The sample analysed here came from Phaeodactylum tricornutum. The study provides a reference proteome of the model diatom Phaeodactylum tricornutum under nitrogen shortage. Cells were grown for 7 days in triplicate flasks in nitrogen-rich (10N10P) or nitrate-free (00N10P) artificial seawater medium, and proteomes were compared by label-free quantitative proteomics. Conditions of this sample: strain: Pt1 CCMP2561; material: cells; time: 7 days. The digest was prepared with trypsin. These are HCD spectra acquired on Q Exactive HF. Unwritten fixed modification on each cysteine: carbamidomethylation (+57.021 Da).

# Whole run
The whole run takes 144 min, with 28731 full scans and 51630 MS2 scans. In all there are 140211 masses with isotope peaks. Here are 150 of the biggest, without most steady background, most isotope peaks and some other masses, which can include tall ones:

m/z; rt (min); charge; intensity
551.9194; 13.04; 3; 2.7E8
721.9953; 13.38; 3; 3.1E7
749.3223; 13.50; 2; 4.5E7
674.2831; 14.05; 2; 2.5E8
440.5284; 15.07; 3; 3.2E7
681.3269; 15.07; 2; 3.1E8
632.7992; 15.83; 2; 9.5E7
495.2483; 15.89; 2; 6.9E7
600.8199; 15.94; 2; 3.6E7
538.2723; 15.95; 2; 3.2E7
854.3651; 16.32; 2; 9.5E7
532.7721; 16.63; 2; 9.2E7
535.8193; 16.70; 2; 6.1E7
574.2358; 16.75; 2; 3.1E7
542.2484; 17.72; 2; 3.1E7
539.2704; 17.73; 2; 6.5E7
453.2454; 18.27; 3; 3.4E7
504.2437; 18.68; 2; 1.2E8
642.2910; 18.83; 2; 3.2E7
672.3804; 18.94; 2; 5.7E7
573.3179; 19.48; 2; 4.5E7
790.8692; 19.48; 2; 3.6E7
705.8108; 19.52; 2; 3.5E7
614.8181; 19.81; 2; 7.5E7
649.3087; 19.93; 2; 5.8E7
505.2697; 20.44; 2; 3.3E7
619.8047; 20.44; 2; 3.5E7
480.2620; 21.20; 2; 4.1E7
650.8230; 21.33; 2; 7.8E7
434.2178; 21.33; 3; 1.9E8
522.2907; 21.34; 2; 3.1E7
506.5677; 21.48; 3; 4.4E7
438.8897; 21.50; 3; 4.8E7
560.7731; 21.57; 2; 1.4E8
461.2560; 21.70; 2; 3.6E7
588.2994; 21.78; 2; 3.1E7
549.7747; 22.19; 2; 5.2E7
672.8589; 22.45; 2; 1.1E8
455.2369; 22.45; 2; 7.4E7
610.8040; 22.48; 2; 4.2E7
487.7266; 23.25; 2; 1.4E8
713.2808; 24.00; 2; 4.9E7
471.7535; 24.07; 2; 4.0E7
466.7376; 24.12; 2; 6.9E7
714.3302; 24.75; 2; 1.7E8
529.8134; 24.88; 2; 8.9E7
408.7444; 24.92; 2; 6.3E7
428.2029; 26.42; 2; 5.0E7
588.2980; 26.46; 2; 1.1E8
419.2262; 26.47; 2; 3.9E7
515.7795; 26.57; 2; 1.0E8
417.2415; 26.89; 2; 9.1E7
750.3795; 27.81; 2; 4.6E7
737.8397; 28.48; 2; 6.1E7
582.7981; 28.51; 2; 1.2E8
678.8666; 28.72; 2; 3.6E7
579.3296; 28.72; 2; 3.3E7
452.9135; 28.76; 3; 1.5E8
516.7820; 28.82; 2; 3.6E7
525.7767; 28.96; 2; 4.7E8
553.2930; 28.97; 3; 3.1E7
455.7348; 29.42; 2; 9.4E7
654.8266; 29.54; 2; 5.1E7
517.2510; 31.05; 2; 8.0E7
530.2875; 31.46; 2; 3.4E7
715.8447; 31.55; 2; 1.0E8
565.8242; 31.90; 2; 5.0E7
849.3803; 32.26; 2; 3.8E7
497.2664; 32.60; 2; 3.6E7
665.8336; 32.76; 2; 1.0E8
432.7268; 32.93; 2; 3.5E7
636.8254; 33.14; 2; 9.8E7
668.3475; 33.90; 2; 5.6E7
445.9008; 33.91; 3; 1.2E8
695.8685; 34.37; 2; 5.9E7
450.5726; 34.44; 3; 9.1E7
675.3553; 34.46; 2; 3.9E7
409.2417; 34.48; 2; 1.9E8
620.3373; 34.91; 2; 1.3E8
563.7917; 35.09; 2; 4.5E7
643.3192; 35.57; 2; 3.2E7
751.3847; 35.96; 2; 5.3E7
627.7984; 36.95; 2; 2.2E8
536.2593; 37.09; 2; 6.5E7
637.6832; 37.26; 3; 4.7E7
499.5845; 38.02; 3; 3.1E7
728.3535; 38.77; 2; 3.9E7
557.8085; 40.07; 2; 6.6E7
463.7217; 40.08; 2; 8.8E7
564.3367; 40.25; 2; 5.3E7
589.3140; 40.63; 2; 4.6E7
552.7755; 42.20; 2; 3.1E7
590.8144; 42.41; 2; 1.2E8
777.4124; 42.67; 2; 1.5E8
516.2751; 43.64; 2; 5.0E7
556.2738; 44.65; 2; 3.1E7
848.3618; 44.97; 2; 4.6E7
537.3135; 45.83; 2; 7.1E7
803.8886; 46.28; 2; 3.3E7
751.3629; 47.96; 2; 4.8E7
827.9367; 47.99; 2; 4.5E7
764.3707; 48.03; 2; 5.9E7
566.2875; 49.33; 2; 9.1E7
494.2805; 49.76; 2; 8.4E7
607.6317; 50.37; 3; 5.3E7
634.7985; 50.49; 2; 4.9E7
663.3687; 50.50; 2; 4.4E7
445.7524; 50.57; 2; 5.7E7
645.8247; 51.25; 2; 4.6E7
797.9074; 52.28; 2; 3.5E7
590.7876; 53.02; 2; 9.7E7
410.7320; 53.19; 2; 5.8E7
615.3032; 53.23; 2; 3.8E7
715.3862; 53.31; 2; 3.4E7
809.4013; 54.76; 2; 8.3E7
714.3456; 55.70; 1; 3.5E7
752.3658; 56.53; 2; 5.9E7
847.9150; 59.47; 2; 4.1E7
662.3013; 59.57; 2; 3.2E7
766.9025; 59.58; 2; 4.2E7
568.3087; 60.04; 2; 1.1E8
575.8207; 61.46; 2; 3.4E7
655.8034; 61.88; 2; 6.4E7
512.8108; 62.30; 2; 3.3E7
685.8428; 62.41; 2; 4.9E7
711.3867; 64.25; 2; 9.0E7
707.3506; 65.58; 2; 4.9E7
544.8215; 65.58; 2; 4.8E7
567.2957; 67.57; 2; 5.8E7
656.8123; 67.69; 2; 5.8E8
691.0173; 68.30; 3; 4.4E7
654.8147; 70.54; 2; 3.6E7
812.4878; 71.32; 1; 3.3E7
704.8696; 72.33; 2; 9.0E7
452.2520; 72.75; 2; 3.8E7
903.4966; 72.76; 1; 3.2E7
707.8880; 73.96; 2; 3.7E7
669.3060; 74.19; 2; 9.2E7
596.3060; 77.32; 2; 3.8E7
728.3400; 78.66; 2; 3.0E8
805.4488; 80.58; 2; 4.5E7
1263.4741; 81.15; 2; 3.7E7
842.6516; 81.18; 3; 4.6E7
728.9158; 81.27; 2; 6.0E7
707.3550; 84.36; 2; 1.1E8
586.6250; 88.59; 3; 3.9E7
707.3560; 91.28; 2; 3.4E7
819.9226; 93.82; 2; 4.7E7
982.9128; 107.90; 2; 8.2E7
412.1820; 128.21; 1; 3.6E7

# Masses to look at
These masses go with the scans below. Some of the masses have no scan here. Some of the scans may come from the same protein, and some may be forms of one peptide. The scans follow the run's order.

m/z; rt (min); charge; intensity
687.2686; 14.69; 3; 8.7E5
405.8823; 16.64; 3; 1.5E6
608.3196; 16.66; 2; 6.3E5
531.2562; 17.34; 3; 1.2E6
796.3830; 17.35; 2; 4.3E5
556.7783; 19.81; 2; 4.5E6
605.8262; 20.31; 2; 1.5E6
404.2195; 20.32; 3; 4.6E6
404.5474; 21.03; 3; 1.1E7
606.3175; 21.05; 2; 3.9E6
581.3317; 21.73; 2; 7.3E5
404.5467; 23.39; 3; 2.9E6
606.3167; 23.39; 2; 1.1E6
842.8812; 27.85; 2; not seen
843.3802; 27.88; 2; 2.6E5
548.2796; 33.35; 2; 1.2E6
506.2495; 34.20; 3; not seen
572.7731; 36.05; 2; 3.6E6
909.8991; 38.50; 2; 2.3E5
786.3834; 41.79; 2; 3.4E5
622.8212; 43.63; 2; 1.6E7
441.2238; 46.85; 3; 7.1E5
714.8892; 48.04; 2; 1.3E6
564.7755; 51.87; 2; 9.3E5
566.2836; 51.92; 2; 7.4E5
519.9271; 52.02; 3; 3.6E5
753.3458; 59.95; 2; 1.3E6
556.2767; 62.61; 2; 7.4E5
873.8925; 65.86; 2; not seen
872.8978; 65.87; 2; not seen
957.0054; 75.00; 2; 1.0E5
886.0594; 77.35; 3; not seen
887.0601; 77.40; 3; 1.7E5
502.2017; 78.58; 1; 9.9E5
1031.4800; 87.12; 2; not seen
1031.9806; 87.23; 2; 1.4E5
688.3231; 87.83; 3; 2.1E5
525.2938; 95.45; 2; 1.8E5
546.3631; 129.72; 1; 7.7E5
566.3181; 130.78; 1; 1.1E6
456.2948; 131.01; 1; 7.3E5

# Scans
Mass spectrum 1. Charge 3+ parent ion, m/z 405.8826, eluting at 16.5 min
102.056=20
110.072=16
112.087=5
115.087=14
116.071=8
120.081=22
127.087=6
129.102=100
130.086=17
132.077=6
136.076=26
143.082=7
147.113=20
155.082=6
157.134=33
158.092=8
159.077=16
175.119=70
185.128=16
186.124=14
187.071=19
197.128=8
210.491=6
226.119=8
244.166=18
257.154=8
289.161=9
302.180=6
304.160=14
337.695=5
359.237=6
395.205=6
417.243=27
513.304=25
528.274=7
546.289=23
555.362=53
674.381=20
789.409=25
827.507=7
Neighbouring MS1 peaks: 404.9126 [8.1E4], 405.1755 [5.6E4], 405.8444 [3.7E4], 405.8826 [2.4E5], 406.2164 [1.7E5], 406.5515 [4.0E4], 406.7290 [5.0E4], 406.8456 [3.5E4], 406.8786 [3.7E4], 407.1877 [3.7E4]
Likeliest peptide: NQAIDKELER (confidence 0.99)
Source protein: Uncharacterized protein (PHATR_36721, B5Y3H7)
Assignments: 175.119 -> y1, 304.160 -> y2, 417.243 -> y3, 546.289 -> y4, 674.381 -> y5, 337.695 -> y5++, 789.409 -> y6, 395.205 -> y6++, 158.092 -> y1-NH3, 528.274 -> y4-H2O, 102.056 -> imm E, 112.087 -> imm R-NH3

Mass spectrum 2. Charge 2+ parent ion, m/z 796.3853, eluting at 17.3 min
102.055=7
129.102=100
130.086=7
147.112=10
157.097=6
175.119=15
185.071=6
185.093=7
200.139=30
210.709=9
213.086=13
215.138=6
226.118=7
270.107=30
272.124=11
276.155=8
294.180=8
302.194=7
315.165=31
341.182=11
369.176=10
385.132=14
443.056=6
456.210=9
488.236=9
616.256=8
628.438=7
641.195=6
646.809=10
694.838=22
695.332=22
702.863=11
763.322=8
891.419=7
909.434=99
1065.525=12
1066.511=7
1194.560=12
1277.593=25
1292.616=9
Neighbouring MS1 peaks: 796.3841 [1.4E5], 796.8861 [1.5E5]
Likeliest peptide: AKDPDGVPSSSQEFK (confidence 0.90)
Source protein: EndoU domain-containing protein (PHATRDRAFT_2819, B7GDM2)
Assignments: 147.112 -> y1, 294.180 -> y2, 909.434 -> y8, 1065.525 -> y10, 1277.593 -> y12, 200.139 -> b2, 315.165 -> b3, 129.102 -> y1-H2O, 130.086 -> y1-NH3, 891.419 -> y8-H2O, 270.107 -> int. PDG, 272.124 -> int. DGV, 341.182 -> int. KDP, 369.176 -> int. PDGV, 385.132 -> int. DPDG, 456.210 -> int. KDPD, 616.256 -> int. PSSSQE, 102.055 -> imm E

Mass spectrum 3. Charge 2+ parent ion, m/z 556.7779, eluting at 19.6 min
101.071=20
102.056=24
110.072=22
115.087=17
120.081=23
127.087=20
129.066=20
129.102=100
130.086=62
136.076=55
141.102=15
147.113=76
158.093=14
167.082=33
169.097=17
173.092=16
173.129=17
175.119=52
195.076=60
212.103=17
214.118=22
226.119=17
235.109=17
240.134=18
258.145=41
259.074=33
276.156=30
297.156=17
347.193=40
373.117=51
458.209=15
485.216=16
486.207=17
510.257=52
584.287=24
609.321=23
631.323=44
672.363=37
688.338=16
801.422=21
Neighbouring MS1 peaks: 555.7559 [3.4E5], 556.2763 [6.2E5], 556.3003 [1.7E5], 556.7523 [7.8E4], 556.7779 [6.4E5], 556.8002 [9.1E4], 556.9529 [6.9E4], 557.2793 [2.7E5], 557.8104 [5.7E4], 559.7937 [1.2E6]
Likeliest peptide: QM(ox)NLVYAEK at M+1 (confidence 0.99)
Source protein: Annexin (PHATR_44109, B5Y5D4)
Assignments: 147.113 -> y1, 276.156 -> y2, 347.193 -> y3, 510.257 -> y4, 609.321 -> y5, 129.102 -> y1-H2O, 130.086 -> y1-NH3, 258.145 -> y2-H2O, 212.103 -> b2-CH4SO, 259.074 -> b2-NH3, 373.117 -> b3-NH3, 485.216 -> b4-H2O, 486.207 -> b4-NH3, 584.287 -> b5-H2O, 101.071 -> a1, 235.109 -> int. YA, 102.056 -> imm E, 136.076 -> imm Y

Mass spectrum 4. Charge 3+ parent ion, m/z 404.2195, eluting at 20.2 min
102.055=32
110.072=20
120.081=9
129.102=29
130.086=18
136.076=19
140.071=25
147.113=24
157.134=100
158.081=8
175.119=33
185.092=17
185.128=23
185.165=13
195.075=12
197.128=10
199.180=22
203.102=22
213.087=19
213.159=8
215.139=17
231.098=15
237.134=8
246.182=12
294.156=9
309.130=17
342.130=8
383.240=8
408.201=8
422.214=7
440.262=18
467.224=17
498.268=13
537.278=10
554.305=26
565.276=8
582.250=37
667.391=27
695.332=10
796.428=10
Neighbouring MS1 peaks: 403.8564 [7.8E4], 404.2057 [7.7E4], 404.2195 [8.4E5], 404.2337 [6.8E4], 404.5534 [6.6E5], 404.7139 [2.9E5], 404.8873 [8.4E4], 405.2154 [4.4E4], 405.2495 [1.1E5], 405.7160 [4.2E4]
Likeliest peptide: ALETELNGHVK (confidence 0.99)
Source protein: Annexin (PHATR_44109, B5Y5D4)
Assignments: 147.113 -> y1, 246.182 -> y2, 383.240 -> y3, 440.262 -> y4, 554.305 -> y5, 667.391 -> y6, 796.428 -> y7, 185.128 -> b2, 129.102 -> y1-H2O, 130.086 -> y1-NH3, 537.278 -> y5-NH3, 157.134 -> a2, 294.156 -> int. GHV, 309.130 -> int. NGH, 408.201 -> int. NGHV, 422.214 -> int. LNGH, 102.055 -> imm E, 110.072 -> imm H

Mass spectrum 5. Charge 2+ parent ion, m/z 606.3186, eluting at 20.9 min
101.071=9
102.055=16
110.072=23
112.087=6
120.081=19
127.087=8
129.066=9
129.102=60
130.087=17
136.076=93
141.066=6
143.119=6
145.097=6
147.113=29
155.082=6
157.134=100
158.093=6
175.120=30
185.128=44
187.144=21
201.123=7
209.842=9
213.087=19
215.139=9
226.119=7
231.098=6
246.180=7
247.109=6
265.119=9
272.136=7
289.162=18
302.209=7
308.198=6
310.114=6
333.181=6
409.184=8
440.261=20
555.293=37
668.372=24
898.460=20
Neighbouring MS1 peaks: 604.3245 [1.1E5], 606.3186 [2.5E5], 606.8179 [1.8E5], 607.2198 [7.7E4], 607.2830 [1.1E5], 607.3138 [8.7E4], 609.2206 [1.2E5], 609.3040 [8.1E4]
Relative to scan 4, the neutral mass is about 0.99 Da heavier. The peaks in common include scan 4's b2, y1, y2 and y4. Shifted by that mass: scan 4's y5 to 555.293, y6 to 668.372.
Likeliest peptide: ALETELN(deam)GHVK (confidence 0.99)
Source protein: Annexin (PHATR_44109, B5Y5D4)
Assignments: 147.113 -> y1, 246.180 -> y2, 440.261 -> y4, 555.293 -> y5, 668.372 -> y6, 898.460 -> y8, 185.128 -> b2, 129.102 -> y1-H2O, 130.087 -> y1-NH3, 157.134 -> a2, 213.087 -> int. ET-H2O, 231.098 -> int. ET, 310.114 -> int. N(deam)GH, 409.184 -> int. N(deam)GHV, 102.055 -> imm E, 110.072 -> imm H

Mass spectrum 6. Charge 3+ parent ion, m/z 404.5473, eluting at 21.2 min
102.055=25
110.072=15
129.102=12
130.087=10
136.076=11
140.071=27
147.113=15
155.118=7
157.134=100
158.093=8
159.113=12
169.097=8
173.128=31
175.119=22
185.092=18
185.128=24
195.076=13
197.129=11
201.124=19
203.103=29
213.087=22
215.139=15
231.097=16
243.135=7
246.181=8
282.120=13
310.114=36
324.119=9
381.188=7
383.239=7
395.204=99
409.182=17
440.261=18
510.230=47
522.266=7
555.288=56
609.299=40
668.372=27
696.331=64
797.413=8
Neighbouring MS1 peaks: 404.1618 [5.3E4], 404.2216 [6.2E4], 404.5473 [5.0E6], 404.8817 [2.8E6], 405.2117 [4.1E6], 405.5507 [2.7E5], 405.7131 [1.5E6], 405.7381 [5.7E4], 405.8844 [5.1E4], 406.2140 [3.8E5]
The same neutral mass as scan 5, in a different charge state and at about the same time. The peaks in common include scan 5's b2, y1, y2, y4, y5 and y6.
Likeliest peptide: ALETELN(deam)GHVK (confidence 0.99)
Source protein: Annexin (PHATR_44109, B5Y5D4)
Assignments: 147.113 -> y1, 246.181 -> y2, 383.239 -> y3, 440.261 -> y4, 555.288 -> y5, 668.372 -> y6, 797.413 -> y7, 185.128 -> b2, 129.102 -> y1-H2O, 130.087 -> y1-NH3, 157.134 -> a2, 310.114 -> int. N(deam)GH, 409.182 -> int. N(deam)GHV, 102.055 -> imm E, 110.072 -> imm H

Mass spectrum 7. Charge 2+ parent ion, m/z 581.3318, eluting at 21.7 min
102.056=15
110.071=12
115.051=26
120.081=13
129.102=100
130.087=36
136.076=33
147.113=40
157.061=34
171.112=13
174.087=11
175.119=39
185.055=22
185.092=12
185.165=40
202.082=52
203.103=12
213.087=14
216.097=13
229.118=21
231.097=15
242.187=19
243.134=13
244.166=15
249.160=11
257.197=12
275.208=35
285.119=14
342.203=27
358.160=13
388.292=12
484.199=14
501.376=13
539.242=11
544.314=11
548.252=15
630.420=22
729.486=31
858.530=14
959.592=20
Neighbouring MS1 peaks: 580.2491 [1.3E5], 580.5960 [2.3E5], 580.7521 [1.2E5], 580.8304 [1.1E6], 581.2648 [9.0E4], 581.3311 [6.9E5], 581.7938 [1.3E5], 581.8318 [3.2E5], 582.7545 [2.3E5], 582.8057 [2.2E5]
Likeliest peptide: SNTEVELLKK at M+1 (confidence 0.99)
Source protein: Annexin (PHATR_44109, B5Y5D4)
Assignments: 147.113 -> y1, 275.208 -> y2, 388.292 -> y3, 501.376 -> y4, 630.420 -> y5, 729.486 -> y6, 858.530 -> y7, 202.082 -> b2, 129.102 -> y1-H2O, 130.087 -> y1-NH3, 257.197 -> y2-H2O, 185.055 -> b2-NH3, 285.119 -> b3-H2O, 174.087 -> a2, 342.203 -> int. VEL, 358.160 -> int. EVE, 102.056 -> imm E

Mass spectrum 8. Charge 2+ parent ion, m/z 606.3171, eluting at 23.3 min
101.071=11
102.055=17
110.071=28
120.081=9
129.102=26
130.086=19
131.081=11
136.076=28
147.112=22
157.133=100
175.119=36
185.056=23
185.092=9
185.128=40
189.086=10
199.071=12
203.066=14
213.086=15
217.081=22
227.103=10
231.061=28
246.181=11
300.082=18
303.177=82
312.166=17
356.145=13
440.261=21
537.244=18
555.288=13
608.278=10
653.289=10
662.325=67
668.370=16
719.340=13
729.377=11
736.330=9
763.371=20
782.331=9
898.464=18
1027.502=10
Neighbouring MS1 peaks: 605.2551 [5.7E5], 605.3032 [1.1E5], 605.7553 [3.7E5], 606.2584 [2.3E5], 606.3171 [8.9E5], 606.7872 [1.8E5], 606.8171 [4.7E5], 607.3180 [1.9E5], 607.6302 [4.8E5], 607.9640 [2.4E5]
Same neutral mass as scan 6, at another charge, but 2 min later. The peaks in common include that scan's b2, y1, y2, y4, y5 and y6.
Likeliest peptide: ALETELN(deam)GHVK (confidence 0.99)
Source protein: Annexin (PHATR_44109, B5Y5D4)
Assignments: 147.112 -> y1, 246.181 -> y2, 440.261 -> y4, 555.288 -> y5, 668.370 -> y6, 898.464 -> y8, 1027.502 -> y9, 185.128 -> b2, 129.102 -> y1-H2O, 130.086 -> y1-NH3, 157.133 -> a2, 102.055 -> imm E, 110.071 -> imm H

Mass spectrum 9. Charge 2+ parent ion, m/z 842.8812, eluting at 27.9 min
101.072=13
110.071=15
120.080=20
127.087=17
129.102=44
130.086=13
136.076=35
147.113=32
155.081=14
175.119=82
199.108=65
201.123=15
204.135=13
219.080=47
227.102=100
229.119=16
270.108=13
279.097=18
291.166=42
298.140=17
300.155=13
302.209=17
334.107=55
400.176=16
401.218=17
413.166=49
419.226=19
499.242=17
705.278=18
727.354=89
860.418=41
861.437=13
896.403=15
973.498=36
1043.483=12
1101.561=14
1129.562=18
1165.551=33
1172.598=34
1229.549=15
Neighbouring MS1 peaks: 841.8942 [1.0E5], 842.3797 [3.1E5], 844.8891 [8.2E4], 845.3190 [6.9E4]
Likeliest peptide: LDPEADYTM(ox)NVQSGK at M+1 (confidence 0.99)
Source protein: EndoU domain-containing protein (PHATRDRAFT_2819, B7GDM2)
Assignments: 147.113 -> y1, 204.135 -> y2, 291.166 -> y3, 419.226 -> y4, 1043.483 -> y9, 1229.549 -> y11, 229.119 -> b2, 129.102 -> y1-H2O, 130.086 -> y1-NH3, 401.218 -> y4-H2O, 1165.551 -> y11-CH4SO, 201.123 -> a2, 101.072 -> imm Q, 136.076 -> imm Y

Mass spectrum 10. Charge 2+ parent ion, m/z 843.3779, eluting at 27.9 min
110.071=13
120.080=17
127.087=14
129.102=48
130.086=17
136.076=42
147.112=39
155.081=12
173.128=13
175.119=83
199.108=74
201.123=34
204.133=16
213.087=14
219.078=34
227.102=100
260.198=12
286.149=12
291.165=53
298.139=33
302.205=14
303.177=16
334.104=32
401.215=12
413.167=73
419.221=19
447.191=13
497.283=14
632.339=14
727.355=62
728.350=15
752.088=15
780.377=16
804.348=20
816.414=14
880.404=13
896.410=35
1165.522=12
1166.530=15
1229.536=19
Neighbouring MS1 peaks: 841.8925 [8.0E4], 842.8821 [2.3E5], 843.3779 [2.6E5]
Likeliest peptide: LDPEADYTM(ox)NVQSGK at M+2 (confidence 0.99)
Source protein: EndoU domain-containing protein (PHATRDRAFT_2819, B7GDM2)
Assignments: 147.112 -> y1, 204.133 -> y2, 291.165 -> y3, 419.221 -> y4, 632.339 -> y6, 880.404 -> y8, 1229.536 -> y11, 804.348 -> b7, 129.102 -> y1-H2O, 130.086 -> y1-NH3, 401.215 -> y4-H2O, 816.414 -> y8-CH4SO, 201.123 -> a2, 298.139 -> int. PEA, 413.167 -> int. DPEA, 136.076 -> imm Y

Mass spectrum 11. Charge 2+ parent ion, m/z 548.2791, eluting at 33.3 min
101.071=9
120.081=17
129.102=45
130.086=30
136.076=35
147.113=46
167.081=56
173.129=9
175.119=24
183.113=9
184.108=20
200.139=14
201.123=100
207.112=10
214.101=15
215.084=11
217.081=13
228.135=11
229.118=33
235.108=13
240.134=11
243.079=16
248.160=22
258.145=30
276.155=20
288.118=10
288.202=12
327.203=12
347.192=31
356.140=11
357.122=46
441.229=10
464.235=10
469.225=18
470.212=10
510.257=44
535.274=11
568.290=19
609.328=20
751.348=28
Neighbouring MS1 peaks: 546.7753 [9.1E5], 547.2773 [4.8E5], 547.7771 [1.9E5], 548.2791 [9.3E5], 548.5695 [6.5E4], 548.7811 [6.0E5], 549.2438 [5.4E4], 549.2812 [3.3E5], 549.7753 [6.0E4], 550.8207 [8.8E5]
Likeliest peptide: QMNLVYAEK (confidence 0.99)
Source protein: Annexin (PHATR_44109, B5Y5D4)
Assignments: 147.113 -> y1, 276.155 -> y2, 347.192 -> y3, 510.257 -> y4, 609.328 -> y5, 129.102 -> y1-H2O, 130.086 -> y1-NH3, 258.145 -> y2-H2O, 243.079 -> b2-NH3, 356.140 -> b3-H2O, 357.122 -> b3-NH3, 469.225 -> b4-H2O, 470.212 -> b4-NH3, 568.290 -> b5-H2O, 101.071 -> a1, 200.139 -> int. NL-CO, 207.112 -> int. YA-CO, 228.135 -> int. NL, 235.108 -> int. YA, 327.203 -> int. NLV, 136.076 -> imm Y

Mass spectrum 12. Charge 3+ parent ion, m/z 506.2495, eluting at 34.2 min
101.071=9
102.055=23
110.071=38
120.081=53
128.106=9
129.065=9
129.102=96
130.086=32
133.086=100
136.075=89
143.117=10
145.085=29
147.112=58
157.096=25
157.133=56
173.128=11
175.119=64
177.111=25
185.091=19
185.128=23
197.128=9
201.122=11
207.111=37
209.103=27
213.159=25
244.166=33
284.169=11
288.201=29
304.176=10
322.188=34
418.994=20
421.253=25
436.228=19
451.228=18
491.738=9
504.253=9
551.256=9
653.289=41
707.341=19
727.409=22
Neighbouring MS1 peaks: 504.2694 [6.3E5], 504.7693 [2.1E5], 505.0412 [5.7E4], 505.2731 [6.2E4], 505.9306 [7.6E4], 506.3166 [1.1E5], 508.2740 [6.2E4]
Likeliest peptide: HAIVQESVSDEFR (confidence 0.99)
Source protein: MEKHLA domain-containing protein (PTTT1_LOCUS444, A0A8J9X277)
Assignments: 175.119 -> y1, 451.228 -> y3, 653.289 -> y5, 209.103 -> b2, 322.188 -> b3, 421.253 -> b4, 304.176 -> b3-H2O, 101.071 -> imm Q, 102.055 -> imm E, 110.071 -> imm H, 120.081 -> imm F

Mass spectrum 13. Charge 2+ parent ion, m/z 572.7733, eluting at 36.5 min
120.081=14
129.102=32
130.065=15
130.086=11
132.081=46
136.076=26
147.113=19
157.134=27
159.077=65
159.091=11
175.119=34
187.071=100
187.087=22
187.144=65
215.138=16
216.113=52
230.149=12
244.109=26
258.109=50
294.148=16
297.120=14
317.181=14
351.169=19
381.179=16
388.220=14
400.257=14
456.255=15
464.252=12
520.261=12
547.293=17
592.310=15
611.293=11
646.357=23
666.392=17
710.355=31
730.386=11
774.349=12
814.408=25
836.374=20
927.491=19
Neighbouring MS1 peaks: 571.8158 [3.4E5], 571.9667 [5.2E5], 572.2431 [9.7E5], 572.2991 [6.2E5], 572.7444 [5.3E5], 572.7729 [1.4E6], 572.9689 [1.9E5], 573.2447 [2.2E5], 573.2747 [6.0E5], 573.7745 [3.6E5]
Likeliest peptide: DAALYM(ox)IGM(ox)K (confidence 0.99)
Source protein: Annexin (PHATR_44109, B5Y5D4)
Assignments: 147.113 -> y1, 294.148 -> y2, 351.169 -> y3, 464.252 -> y4, 611.293 -> y5, 774.349 -> y6, 187.071 -> b2, 258.109 -> b3, 129.102 -> y1-H2O, 130.086 -> y1-NH3, 230.149 -> y2-CH4SO, 400.257 -> y4-CH4SO, 547.293 -> y5-CH4SO, 710.355 -> y6-CH4SO, 159.077 -> a2, 136.076 -> imm Y

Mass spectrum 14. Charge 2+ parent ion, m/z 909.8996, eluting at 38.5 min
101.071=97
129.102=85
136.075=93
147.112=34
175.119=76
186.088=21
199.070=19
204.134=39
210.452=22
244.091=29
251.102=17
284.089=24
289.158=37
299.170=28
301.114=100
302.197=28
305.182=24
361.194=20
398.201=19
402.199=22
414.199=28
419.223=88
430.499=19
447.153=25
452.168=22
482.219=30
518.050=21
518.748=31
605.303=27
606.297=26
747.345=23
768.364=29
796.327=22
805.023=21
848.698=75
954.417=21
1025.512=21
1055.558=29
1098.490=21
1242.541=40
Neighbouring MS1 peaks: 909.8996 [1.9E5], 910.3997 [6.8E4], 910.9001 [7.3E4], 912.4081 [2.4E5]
Likeliest peptide: IGQDYGSGSGEYWNTGK (confidence 0.99)
Source protein: Tryptophan--tRNA ligase, cytoplasmic (PTTT1_LOCUS34907, A0A8J9TH53)
Assignments: 147.112 -> y1, 204.134 -> y2, 305.182 -> y3, 419.223 -> y4, 605.303 -> y5, 768.364 -> y6, 954.417 -> y8, 1098.490 -> y10, 1242.541 -> y12, 299.170 -> b3, 414.199 -> b4, 129.102 -> y1-H2O, 402.199 -> y4-NH3, 301.114 -> int. GQD, 101.071 -> imm Q, 136.075 -> imm Y

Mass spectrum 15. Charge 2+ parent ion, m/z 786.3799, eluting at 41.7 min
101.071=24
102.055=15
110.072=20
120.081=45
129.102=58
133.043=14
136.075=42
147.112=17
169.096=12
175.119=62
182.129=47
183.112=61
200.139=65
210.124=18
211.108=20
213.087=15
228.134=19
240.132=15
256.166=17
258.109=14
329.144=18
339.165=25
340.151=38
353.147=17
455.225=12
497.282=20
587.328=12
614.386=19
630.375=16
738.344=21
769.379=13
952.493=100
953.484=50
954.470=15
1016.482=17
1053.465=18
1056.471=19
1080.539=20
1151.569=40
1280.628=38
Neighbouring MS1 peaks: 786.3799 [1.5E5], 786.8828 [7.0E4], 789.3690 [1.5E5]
Likeliest peptide: QVEAGAPM(ox)YLYTGR (confidence 0.40)
Source protein: Tryptophan--tRNA ligase, cytoplasmic (PTTT1_LOCUS34907, A0A8J9TH53), if the peptide is right
Assignments: 175.119 -> y1, 1016.482 -> y8, 228.134 -> b2, 952.493 -> y8-CH4SO, 1280.628 -> y12-CH4SO, 210.124 -> b2-H2O, 211.108 -> b2-NH3, 339.165 -> b3-H2O, 340.151 -> b3-NH3, 101.071 -> a1, 200.139 -> a2, 258.109 -> int. EAG, 329.144 -> int. EAGA, 102.055 -> imm E, 136.075 -> imm Y

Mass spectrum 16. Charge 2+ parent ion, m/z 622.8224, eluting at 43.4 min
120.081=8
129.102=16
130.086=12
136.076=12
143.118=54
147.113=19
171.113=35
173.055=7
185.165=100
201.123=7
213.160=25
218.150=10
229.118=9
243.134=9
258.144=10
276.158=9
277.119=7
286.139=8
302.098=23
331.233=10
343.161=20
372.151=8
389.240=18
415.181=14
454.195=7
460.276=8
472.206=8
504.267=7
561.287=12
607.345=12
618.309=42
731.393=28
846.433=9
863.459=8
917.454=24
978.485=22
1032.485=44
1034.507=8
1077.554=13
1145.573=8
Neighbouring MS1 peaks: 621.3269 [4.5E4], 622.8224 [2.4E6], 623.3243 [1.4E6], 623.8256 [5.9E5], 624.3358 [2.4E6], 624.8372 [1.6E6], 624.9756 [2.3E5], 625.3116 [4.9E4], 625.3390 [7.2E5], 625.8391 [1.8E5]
Likeliest peptide: VLDGELGGDLEK (confidence 0.99)
Source protein: Annexin (PHATR_44109, B5Y5D4)
Assignments: 147.113 -> y1, 276.158 -> y2, 389.240 -> y3, 504.267 -> y4, 561.287 -> y5, 618.309 -> y6, 731.393 -> y7, 917.454 -> y9, 1032.485 -> y10, 1145.573 -> y11, 213.160 -> b2, 129.102 -> y1-H2O, 130.086 -> y1-NH3, 258.144 -> y2-H2O, 185.165 -> a2, 143.118 -> int. LG-CO, 171.113 -> int. LG, 173.055 -> int. DG, 201.123 -> int. LD-CO, 229.118 -> int. LD, 243.134 -> int. EL, 286.139 -> int. LDG, 302.098 -> int. DGE, 343.161 -> int. LGGD, 415.181 -> int. LDGE

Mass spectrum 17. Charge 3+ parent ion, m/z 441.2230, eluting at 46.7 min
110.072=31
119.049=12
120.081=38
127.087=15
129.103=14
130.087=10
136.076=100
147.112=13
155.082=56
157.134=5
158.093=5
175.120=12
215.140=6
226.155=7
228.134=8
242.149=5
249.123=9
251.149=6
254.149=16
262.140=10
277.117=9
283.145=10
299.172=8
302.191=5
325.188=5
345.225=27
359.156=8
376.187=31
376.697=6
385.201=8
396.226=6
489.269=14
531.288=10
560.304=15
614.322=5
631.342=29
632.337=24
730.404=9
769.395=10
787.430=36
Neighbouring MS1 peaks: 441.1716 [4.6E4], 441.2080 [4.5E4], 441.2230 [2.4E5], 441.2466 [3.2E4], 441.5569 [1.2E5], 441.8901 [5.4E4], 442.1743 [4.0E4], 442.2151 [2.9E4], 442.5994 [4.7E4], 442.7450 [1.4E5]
Likeliest peptide: YFEIHTADLGR (confidence 0.99)
Source protein: Annexin (PHATR_44109, B5Y5D4)
Assignments: 175.120 -> y1, 345.225 -> y3, 531.288 -> y5, 632.337 -> y6, 769.395 -> y7, 385.201 -> y7++, 158.093 -> y1-NH3, 614.322 -> y6-H2O, 283.145 -> a2, 249.123 -> int. FE-CO, 251.149 -> int. IH, 277.117 -> int. FE, 110.072 -> imm H, 120.081 -> imm F, 136.076 -> imm Y

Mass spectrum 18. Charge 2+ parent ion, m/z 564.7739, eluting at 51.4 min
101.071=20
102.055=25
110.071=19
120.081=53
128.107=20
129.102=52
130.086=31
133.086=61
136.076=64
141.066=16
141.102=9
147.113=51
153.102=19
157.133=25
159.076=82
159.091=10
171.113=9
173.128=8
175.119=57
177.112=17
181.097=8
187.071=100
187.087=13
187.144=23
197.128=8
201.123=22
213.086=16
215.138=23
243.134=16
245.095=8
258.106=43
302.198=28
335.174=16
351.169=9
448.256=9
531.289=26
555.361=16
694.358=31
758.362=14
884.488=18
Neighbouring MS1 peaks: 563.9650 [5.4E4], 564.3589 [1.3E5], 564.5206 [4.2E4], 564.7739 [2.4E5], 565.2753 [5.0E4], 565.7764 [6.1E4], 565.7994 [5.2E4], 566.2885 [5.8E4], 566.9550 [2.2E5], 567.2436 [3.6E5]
Against scan 13, this peptide measures about 16.00 Da lighter. The peaks in common include scan 13's b2, b3 and y1. Shifted by that mass: that scan's y3 to 335.174, y4 to 448.256, y6 to 758.362.
Likeliest peptide: DAALYM(ox)IGMK (confidence 0.98)
Source protein: Annexin (PHATR_44109, B5Y5D4)
Assignments: 147.113 -> y1, 335.174 -> y3, 448.256 -> y4, 758.362 -> y6, 187.071 -> b2, 258.106 -> b3, 129.102 -> y1-H2O, 130.086 -> y1-NH3, 694.358 -> y6-CH4SO, 159.076 -> a2, 136.076 -> imm Y

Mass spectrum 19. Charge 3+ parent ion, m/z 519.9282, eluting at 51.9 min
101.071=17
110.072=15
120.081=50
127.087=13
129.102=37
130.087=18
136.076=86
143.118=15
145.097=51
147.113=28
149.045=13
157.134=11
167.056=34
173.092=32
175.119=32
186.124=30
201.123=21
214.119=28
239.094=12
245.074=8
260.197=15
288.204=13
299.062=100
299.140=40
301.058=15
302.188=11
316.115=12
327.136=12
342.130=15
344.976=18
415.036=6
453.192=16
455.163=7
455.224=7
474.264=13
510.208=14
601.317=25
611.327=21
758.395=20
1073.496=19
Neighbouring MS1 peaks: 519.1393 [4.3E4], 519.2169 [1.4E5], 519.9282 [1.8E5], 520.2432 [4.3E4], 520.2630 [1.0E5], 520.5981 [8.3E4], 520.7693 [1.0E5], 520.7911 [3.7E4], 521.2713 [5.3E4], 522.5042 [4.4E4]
Likeliest peptide: TAVNVDEAFHEVAR (confidence 0.90)
Source protein: Uncharacterized protein (Rab7, B7GA99)
Assignments: 175.119 -> y1, 474.264 -> y4, 611.327 -> y5, 758.395 -> y6, 1073.496 -> y9, 173.092 -> b2, 145.097 -> a2, 316.115 -> int. DEA, 110.072 -> imm H, 120.081 -> imm F

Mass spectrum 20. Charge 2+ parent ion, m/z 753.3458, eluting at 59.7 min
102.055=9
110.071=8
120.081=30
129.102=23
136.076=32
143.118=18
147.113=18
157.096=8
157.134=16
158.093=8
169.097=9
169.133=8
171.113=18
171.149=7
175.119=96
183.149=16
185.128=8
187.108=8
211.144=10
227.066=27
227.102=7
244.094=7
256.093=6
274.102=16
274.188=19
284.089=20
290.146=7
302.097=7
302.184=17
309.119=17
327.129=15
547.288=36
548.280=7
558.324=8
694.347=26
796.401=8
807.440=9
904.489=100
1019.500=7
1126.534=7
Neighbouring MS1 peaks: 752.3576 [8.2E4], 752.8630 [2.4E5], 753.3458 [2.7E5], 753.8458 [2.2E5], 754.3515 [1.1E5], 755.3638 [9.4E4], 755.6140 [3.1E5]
Likeliest peptide: EDGANDPLFSAVDR (confidence 0.99)
Source protein: EndoU domain-containing protein (PHATRDRAFT_2819, B7GDM2)
Assignments: 175.119 -> y1, 290.146 -> y2, 547.288 -> y5, 694.347 -> y6, 807.440 -> y7, 904.489 -> y8, 1019.500 -> y9, 302.097 -> b3, 158.093 -> y1-NH3, 227.066 -> b2-H2O, 284.089 -> b3-H2O, 102.055 -> a1, 274.102 -> a3, 143.118 -> int. AV-CO, 171.113 -> int. AV, 183.149 -> int. PL-CO, 211.144 -> int. PL, 244.094 -> int. DGA, 327.129 -> int. NDP, 120.081 -> imm F

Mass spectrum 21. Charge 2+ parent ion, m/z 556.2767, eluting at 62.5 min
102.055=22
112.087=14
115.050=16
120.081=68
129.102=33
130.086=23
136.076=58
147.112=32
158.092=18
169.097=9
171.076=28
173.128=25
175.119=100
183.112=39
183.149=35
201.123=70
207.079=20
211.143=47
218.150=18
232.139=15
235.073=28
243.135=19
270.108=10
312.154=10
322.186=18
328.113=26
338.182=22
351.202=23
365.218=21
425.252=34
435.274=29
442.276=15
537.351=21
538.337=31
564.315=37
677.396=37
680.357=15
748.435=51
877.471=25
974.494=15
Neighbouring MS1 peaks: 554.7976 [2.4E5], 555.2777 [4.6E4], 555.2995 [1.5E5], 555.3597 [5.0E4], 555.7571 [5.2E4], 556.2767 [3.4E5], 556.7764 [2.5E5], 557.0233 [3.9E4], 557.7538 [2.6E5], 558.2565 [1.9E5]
Likeliest peptide: M(ox)SEALELFR (confidence 0.99)
Source protein: Uncharacterized protein (PHATR_36721, B5Y3H7)
Assignments: 175.119 -> y1, 322.186 -> y2, 435.274 -> y3, 564.315 -> y4, 677.396 -> y5, 748.435 -> y6, 877.471 -> y7, 235.073 -> b2, 158.092 -> y1-NH3, 171.076 -> b2-CH4SO, 207.079 -> a2, 102.055 -> imm E, 112.087 -> imm R-NH3, 120.081 -> imm F

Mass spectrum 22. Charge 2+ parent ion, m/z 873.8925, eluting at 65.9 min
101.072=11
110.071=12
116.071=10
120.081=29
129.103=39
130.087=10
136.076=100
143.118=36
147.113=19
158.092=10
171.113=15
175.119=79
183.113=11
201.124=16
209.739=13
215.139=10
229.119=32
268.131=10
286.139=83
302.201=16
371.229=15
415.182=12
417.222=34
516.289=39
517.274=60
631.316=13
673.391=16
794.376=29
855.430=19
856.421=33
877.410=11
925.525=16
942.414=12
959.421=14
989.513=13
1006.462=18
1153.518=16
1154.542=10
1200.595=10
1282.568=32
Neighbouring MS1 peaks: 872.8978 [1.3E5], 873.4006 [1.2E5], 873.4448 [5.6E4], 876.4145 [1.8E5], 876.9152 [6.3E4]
Likeliest peptide: IDGIEFEM(ox)YDVGGQR at M+2 (confidence 0.90)
Source protein: Uncharacterized protein (PHATR_36721, B5Y3H7)
Assignments: 175.119 -> y1, 417.222 -> y4, 516.289 -> y5, 631.316 -> y6, 794.376 -> y7, 229.119 -> b2, 286.139 -> b3, 158.092 -> y1-NH3, 877.410 -> y8-CH4SO, 1006.462 -> y9-CH4SO, 1282.568 -> y11-CH4SO, 268.131 -> b3-H2O, 201.124 -> a2, 143.118 -> int. GI-CO, 171.113 -> int. GI, 415.182 -> int. DGIE, 101.072 -> imm Q, 120.081 -> imm F, 136.076 -> imm Y

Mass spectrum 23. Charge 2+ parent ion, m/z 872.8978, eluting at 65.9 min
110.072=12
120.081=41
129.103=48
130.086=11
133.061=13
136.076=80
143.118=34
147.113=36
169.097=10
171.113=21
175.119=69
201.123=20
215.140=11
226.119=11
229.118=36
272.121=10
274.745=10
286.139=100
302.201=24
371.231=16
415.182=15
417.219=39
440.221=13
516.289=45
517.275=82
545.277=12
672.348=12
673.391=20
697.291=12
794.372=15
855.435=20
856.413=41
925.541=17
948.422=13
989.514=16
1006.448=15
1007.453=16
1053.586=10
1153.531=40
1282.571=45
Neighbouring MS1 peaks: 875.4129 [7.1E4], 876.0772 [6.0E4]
Likeliest peptide: IDGIEFEM(ox)YDVGGQR (confidence 0.85)
Source protein: Uncharacterized protein (PHATR_36721, B5Y3H7)
Assignments: 175.119 -> y1, 417.219 -> y4, 516.289 -> y5, 794.372 -> y7, 229.118 -> b2, 286.139 -> b3, 1153.531 -> y10-CH4SO, 1282.571 -> y11-CH4SO, 201.123 -> a2, 143.118 -> int. GI-CO, 171.113 -> int. GI, 272.121 -> int. DVG, 415.182 -> int. DGIE, 120.081 -> imm F, 136.076 -> imm Y

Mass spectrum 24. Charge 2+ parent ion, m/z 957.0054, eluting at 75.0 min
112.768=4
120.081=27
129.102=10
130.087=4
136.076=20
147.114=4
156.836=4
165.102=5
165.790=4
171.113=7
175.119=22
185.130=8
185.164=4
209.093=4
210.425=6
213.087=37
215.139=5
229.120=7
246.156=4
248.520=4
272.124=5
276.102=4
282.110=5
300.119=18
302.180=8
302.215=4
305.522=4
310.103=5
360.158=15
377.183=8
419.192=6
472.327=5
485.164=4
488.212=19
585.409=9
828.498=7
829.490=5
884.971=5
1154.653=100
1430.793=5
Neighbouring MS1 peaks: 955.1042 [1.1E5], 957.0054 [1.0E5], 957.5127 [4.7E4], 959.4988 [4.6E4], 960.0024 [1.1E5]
Likeliest peptide: IASPDFQPTQQDILLAR (confidence 0.90)
Source protein: Uncharacterized protein (PHATR_36721, B5Y3H7)
Assignments: 175.119 -> y1, 246.156 -> y2, 472.327 -> y4, 585.409 -> y5, 828.498 -> y7, 1154.653 -> y10, 185.130 -> b2, 213.087 -> int. PD, 229.120 -> int. DI, 282.110 -> int. SPD-H2O, 300.119 -> int. SPD, 360.158 -> int. PDF, 488.212 -> int. PDFQ, 120.081 -> imm F

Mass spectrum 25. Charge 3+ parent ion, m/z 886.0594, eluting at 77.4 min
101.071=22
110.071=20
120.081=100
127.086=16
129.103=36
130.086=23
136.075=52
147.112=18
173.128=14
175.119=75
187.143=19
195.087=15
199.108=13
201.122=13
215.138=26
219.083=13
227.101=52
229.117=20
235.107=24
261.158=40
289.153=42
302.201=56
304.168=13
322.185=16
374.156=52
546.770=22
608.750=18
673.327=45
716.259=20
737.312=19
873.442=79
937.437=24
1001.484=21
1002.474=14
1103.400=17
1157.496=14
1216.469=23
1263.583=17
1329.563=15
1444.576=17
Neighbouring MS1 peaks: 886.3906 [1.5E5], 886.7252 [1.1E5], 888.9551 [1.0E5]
Likeliest peptide: GHYDDQTGDNLLDFQSLTM(ox)ENAR (confidence 0.90)
Source protein: Tryptophan--tRNA ligase, cytoplasmic (PTTT1_LOCUS34907, A0A8J9TH53)
Assignments: 175.119 -> y1, 737.312 -> y6, 937.437 -> y8, 195.087 -> b2, 716.259 -> b6, 1103.400 -> b10, 1216.469 -> b11, 608.750 -> b11++, 1329.563 -> b12, 1444.576 -> b13, 673.327 -> y6-CH4SO, 873.442 -> y8-CH4SO, 1263.583 -> y11-CH4SO, 101.071 -> imm Q, 110.071 -> imm H, 120.081 -> imm F, 136.075 -> imm Y

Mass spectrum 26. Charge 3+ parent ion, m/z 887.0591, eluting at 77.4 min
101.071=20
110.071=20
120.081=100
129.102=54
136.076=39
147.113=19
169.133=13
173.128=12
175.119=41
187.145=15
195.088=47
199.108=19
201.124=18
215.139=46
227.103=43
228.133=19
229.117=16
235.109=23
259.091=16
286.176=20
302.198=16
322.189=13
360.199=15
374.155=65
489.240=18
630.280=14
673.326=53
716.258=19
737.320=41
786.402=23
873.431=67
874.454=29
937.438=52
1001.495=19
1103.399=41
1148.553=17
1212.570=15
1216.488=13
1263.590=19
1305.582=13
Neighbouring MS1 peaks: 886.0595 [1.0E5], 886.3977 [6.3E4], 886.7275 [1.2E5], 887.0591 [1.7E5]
Likeliest peptide: GHYDDQTGDNLLDFQSLTM(ox)ENAR at M+3 (confidence 0.90)
Source protein: Tryptophan--tRNA ligase, cytoplasmic (PTTT1_LOCUS34907, A0A8J9TH53)
Assignments: 175.119 -> y1, 360.199 -> y3, 489.240 -> y4, 737.320 -> y6, 937.438 -> y8, 1212.570 -> y10, 195.088 -> b2, 716.258 -> b6, 1103.399 -> b10, 1216.488 -> b11, 673.326 -> y6-CH4SO, 1001.495 -> y9-CH4SO, 1263.590 -> y11-CH4SO, 101.071 -> imm Q, 110.071 -> imm H, 120.081 -> imm F, 136.076 -> imm Y

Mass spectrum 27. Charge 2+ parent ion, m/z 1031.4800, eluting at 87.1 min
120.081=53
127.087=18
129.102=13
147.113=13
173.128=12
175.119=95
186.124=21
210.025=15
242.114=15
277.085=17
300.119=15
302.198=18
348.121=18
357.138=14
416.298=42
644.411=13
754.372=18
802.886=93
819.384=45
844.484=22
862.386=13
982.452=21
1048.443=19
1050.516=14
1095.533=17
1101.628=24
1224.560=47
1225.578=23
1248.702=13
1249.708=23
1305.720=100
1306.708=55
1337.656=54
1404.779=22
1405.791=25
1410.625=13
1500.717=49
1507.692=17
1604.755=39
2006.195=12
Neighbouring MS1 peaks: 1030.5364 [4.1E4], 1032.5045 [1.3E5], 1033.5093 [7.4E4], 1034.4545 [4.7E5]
Likeliest peptide: NVM(ox)EAYIELYGETIEDR at M+1 (confidence 0.90)
Source protein: Annexin (PHATR_44109, B5Y5D4)
Assignments: 175.119 -> y1, 819.384 -> y7, 982.452 -> y8, 1095.533 -> y9, 1224.560 -> y10, 1337.656 -> y11, 1500.717 -> y12, 1410.625 -> b12-H2O, 186.124 -> a2, 348.121 -> int. M(ox)EA

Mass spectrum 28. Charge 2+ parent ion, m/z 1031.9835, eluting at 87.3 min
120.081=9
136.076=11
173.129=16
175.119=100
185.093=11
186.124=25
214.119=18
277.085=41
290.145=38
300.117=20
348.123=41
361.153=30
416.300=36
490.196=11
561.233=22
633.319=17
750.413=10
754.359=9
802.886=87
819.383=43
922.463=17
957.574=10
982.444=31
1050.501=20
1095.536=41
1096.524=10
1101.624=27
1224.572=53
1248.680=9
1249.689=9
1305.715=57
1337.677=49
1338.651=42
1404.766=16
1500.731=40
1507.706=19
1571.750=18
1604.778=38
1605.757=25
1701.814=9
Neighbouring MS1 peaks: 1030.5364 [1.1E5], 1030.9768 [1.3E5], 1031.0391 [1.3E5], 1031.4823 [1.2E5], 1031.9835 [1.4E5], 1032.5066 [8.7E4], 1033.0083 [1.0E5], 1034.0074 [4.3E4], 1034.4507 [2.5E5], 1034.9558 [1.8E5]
Likeliest peptide: NVM(ox)EAYIELYGETIEDR at M+2 (confidence 0.99)
Source protein: Annexin (PHATR_44109, B5Y5D4)
Assignments: 175.119 -> y1, 290.145 -> y2, 633.319 -> y5, 819.383 -> y7, 982.444 -> y8, 1095.536 -> y9, 1224.572 -> y10, 1500.731 -> y12, 1571.750 -> y13, 214.119 -> b2, 361.153 -> b3, 490.196 -> b4, 561.233 -> b5, 186.124 -> a2, 277.085 -> int. M(ox)E, 348.123 -> int. M(ox)EA, 136.076 -> imm Y

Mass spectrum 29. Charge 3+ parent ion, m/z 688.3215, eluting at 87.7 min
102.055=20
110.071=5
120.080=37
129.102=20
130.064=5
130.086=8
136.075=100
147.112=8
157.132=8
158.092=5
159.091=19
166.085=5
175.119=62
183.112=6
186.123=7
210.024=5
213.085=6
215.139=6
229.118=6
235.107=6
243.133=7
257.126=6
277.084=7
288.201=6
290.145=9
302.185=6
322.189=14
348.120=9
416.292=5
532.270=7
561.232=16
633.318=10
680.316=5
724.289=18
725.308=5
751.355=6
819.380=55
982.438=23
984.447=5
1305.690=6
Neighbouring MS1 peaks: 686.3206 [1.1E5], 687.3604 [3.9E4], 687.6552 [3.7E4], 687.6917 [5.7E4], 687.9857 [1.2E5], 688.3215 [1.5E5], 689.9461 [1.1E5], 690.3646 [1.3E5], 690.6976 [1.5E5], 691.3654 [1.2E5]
Likeliest peptide: NVM(ox)EAYIELYGETIEDR at M+2 (confidence 0.99)
Source protein: Annexin (PHATR_44109, B5Y5D4)
Assignments: 175.119 -> y1, 290.145 -> y2, 532.270 -> y4, 633.318 -> y5, 819.380 -> y7, 982.438 -> y8, 561.232 -> b5, 724.289 -> b6, 158.092 -> y1-NH3, 186.123 -> a2, 215.139 -> int. TI, 235.107 -> int. AY, 243.133 -> int. IE, 277.084 -> int. M(ox)E, 348.120 -> int. M(ox)EA, 102.055 -> imm E, 136.075 -> imm Y

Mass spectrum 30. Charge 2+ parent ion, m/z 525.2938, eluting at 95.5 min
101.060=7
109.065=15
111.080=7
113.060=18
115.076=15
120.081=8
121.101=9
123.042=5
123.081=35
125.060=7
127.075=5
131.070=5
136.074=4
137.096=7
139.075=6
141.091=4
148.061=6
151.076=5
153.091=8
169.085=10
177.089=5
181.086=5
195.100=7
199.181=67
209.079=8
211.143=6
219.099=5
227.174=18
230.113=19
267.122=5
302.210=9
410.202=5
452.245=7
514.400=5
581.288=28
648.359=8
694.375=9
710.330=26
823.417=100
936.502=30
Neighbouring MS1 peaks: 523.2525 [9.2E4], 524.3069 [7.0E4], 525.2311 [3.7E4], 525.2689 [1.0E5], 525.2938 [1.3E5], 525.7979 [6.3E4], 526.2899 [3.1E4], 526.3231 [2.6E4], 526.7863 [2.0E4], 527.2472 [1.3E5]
Likeliest peptide: ILLEVLGAAE and a sodium ion in place of a proton (+21.982 Da), position not fixed by the fragments (confidence 0.60)
Source protein: Annexin (PHATR_44109, B5Y5D4), if the peptide is right
Assignments: 148.061 -> y1, 219.099 -> y2, 710.330 -> y7, 823.417 -> y8, 936.502 -> y9, 227.174 -> b2, 199.181 -> a2

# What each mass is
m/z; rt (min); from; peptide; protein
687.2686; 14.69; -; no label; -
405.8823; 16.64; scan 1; NQAIDKELER; Uncharacterized protein (B5Y3H7)
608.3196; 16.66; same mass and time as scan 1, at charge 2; NQAIDKELER; Uncharacterized protein (B5Y3H7)
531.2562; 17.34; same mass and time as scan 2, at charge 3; AKDPDGVPSSSQEFK; EndoU domain-containing protein (B7GDM2)
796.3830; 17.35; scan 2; AKDPDGVPSSSQEFK; EndoU domain-containing protein (B7GDM2)
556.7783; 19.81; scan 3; QM(ox)NLVYAEK at M+1; Annexin (B5Y5D4)
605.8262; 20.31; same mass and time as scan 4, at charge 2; ALETELNGHVK; Annexin (B5Y5D4)
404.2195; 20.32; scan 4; ALETELNGHVK; Annexin (B5Y5D4)
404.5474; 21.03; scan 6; ALETELN(deam)GHVK; Annexin (B5Y5D4)
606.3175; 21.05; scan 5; ALETELN(deam)GHVK; Annexin (B5Y5D4)
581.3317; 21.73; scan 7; SNTEVELLKK at M+1; Annexin (B5Y5D4)
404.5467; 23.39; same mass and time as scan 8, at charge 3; ALETELN(deam)GHVK; Annexin (B5Y5D4)
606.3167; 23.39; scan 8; ALETELN(deam)GHVK; Annexin (B5Y5D4)
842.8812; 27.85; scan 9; LDPEADYTM(ox)NVQSGK at M+1; EndoU domain-containing protein (B7GDM2)
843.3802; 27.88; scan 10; LDPEADYTM(ox)NVQSGK at M+2; EndoU domain-containing protein (B7GDM2)
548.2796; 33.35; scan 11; QMNLVYAEK; Annexin (B5Y5D4)
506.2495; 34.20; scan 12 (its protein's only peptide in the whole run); HAIVQESVSDEFR; MEKHLA domain-containing protein (A0A8J9X277) (rests on one peptide)
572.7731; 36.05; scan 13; DAALYM(ox)IGM(ox)K; Annexin (B5Y5D4)
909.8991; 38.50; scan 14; IGQDYGSGSGEYWNTGK; Tryptophan--tRNA ligase, cytoplasmic (A0A8J9TH53)
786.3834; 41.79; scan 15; QVEAGAPM(ox)YLYTGR (only a guess); Tryptophan--tRNA ligase, cytoplasmic (A0A8J9TH53), if the peptide is right
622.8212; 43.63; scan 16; VLDGELGGDLEK; Annexin (B5Y5D4)
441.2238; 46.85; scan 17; YFEIHTADLGR; Annexin (B5Y5D4)
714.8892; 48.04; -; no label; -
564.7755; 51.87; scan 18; DAALYM(ox)IGMK; Annexin (B5Y5D4)
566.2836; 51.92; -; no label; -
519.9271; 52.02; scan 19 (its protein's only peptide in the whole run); TAVNVDEAFHEVAR; Rab7 (rests on one peptide)
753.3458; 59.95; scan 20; EDGANDPLFSAVDR; EndoU domain-containing protein (B7GDM2)
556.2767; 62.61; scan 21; M(ox)SEALELFR; Uncharacterized protein (B5Y3H7)
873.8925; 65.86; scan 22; IDGIEFEM(ox)YDVGGQR at M+2; Uncharacterized protein (B5Y3H7)
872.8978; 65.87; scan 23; IDGIEFEM(ox)YDVGGQR; Uncharacterized protein (B5Y3H7)
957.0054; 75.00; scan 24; IASPDFQPTQQDILLAR; Uncharacterized protein (B5Y3H7)
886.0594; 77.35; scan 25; GHYDDQTGDNLLDFQSLTM(ox)ENAR; Tryptophan--tRNA ligase, cytoplasmic (A0A8J9TH53)
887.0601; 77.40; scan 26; GHYDDQTGDNLLDFQSLTM(ox)ENAR at M+3; Tryptophan--tRNA ligase, cytoplasmic (A0A8J9TH53)
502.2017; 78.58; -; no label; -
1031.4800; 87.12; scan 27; NVM(ox)EAYIELYGETIEDR at M+1; Annexin (B5Y5D4)
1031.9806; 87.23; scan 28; NVM(ox)EAYIELYGETIEDR at M+2; Annexin (B5Y5D4)
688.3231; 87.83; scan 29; NVM(ox)EAYIELYGETIEDR at M+2; Annexin (B5Y5D4)
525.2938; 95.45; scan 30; ILLEVLGAAE with a sodium ion in place of a proton (+21.982 Da) (unlocalised) (uncertain); Annexin (B5Y5D4), if the peptide is right
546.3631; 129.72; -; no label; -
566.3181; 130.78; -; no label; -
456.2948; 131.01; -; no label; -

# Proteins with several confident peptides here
- Scans 1, 21, 22, 23 and 24: 4 peptides of Uncharacterized protein (PHATR_36721, B5Y3H7). These scans cover residues 16-25, 125-141, 154-168 and 206-214 of its 323 residues.
- Scans 2, 9, 10 and 20: 3 peptides of EndoU domain-containing protein (PHATRDRAFT_2819, B7GDM2). These scans cover residues 16-30, 36-49 and 107-121 of its 270 residues.
- Scans 3, 4, 5, 6, 7, 8, 11, 13, 16, 17, 18, 27, 28 and 29: 7 peptides of Annexin (PHATR_44109, B5Y5D4). These scans cover residues 126-135, 137-159, 219-227, 235-255 and 293-309 of its 330 residues. Scan 30 may belong here too.
- Scans 14, 25 and 26: 2 peptides of Tryptophan--tRNA ligase, cytoplasmic (PTTT1_LOCUS34907, A0A8J9TH53). These scans cover residues 124-146 and 347-363 of its 405 residues. Scan 15 may belong here too.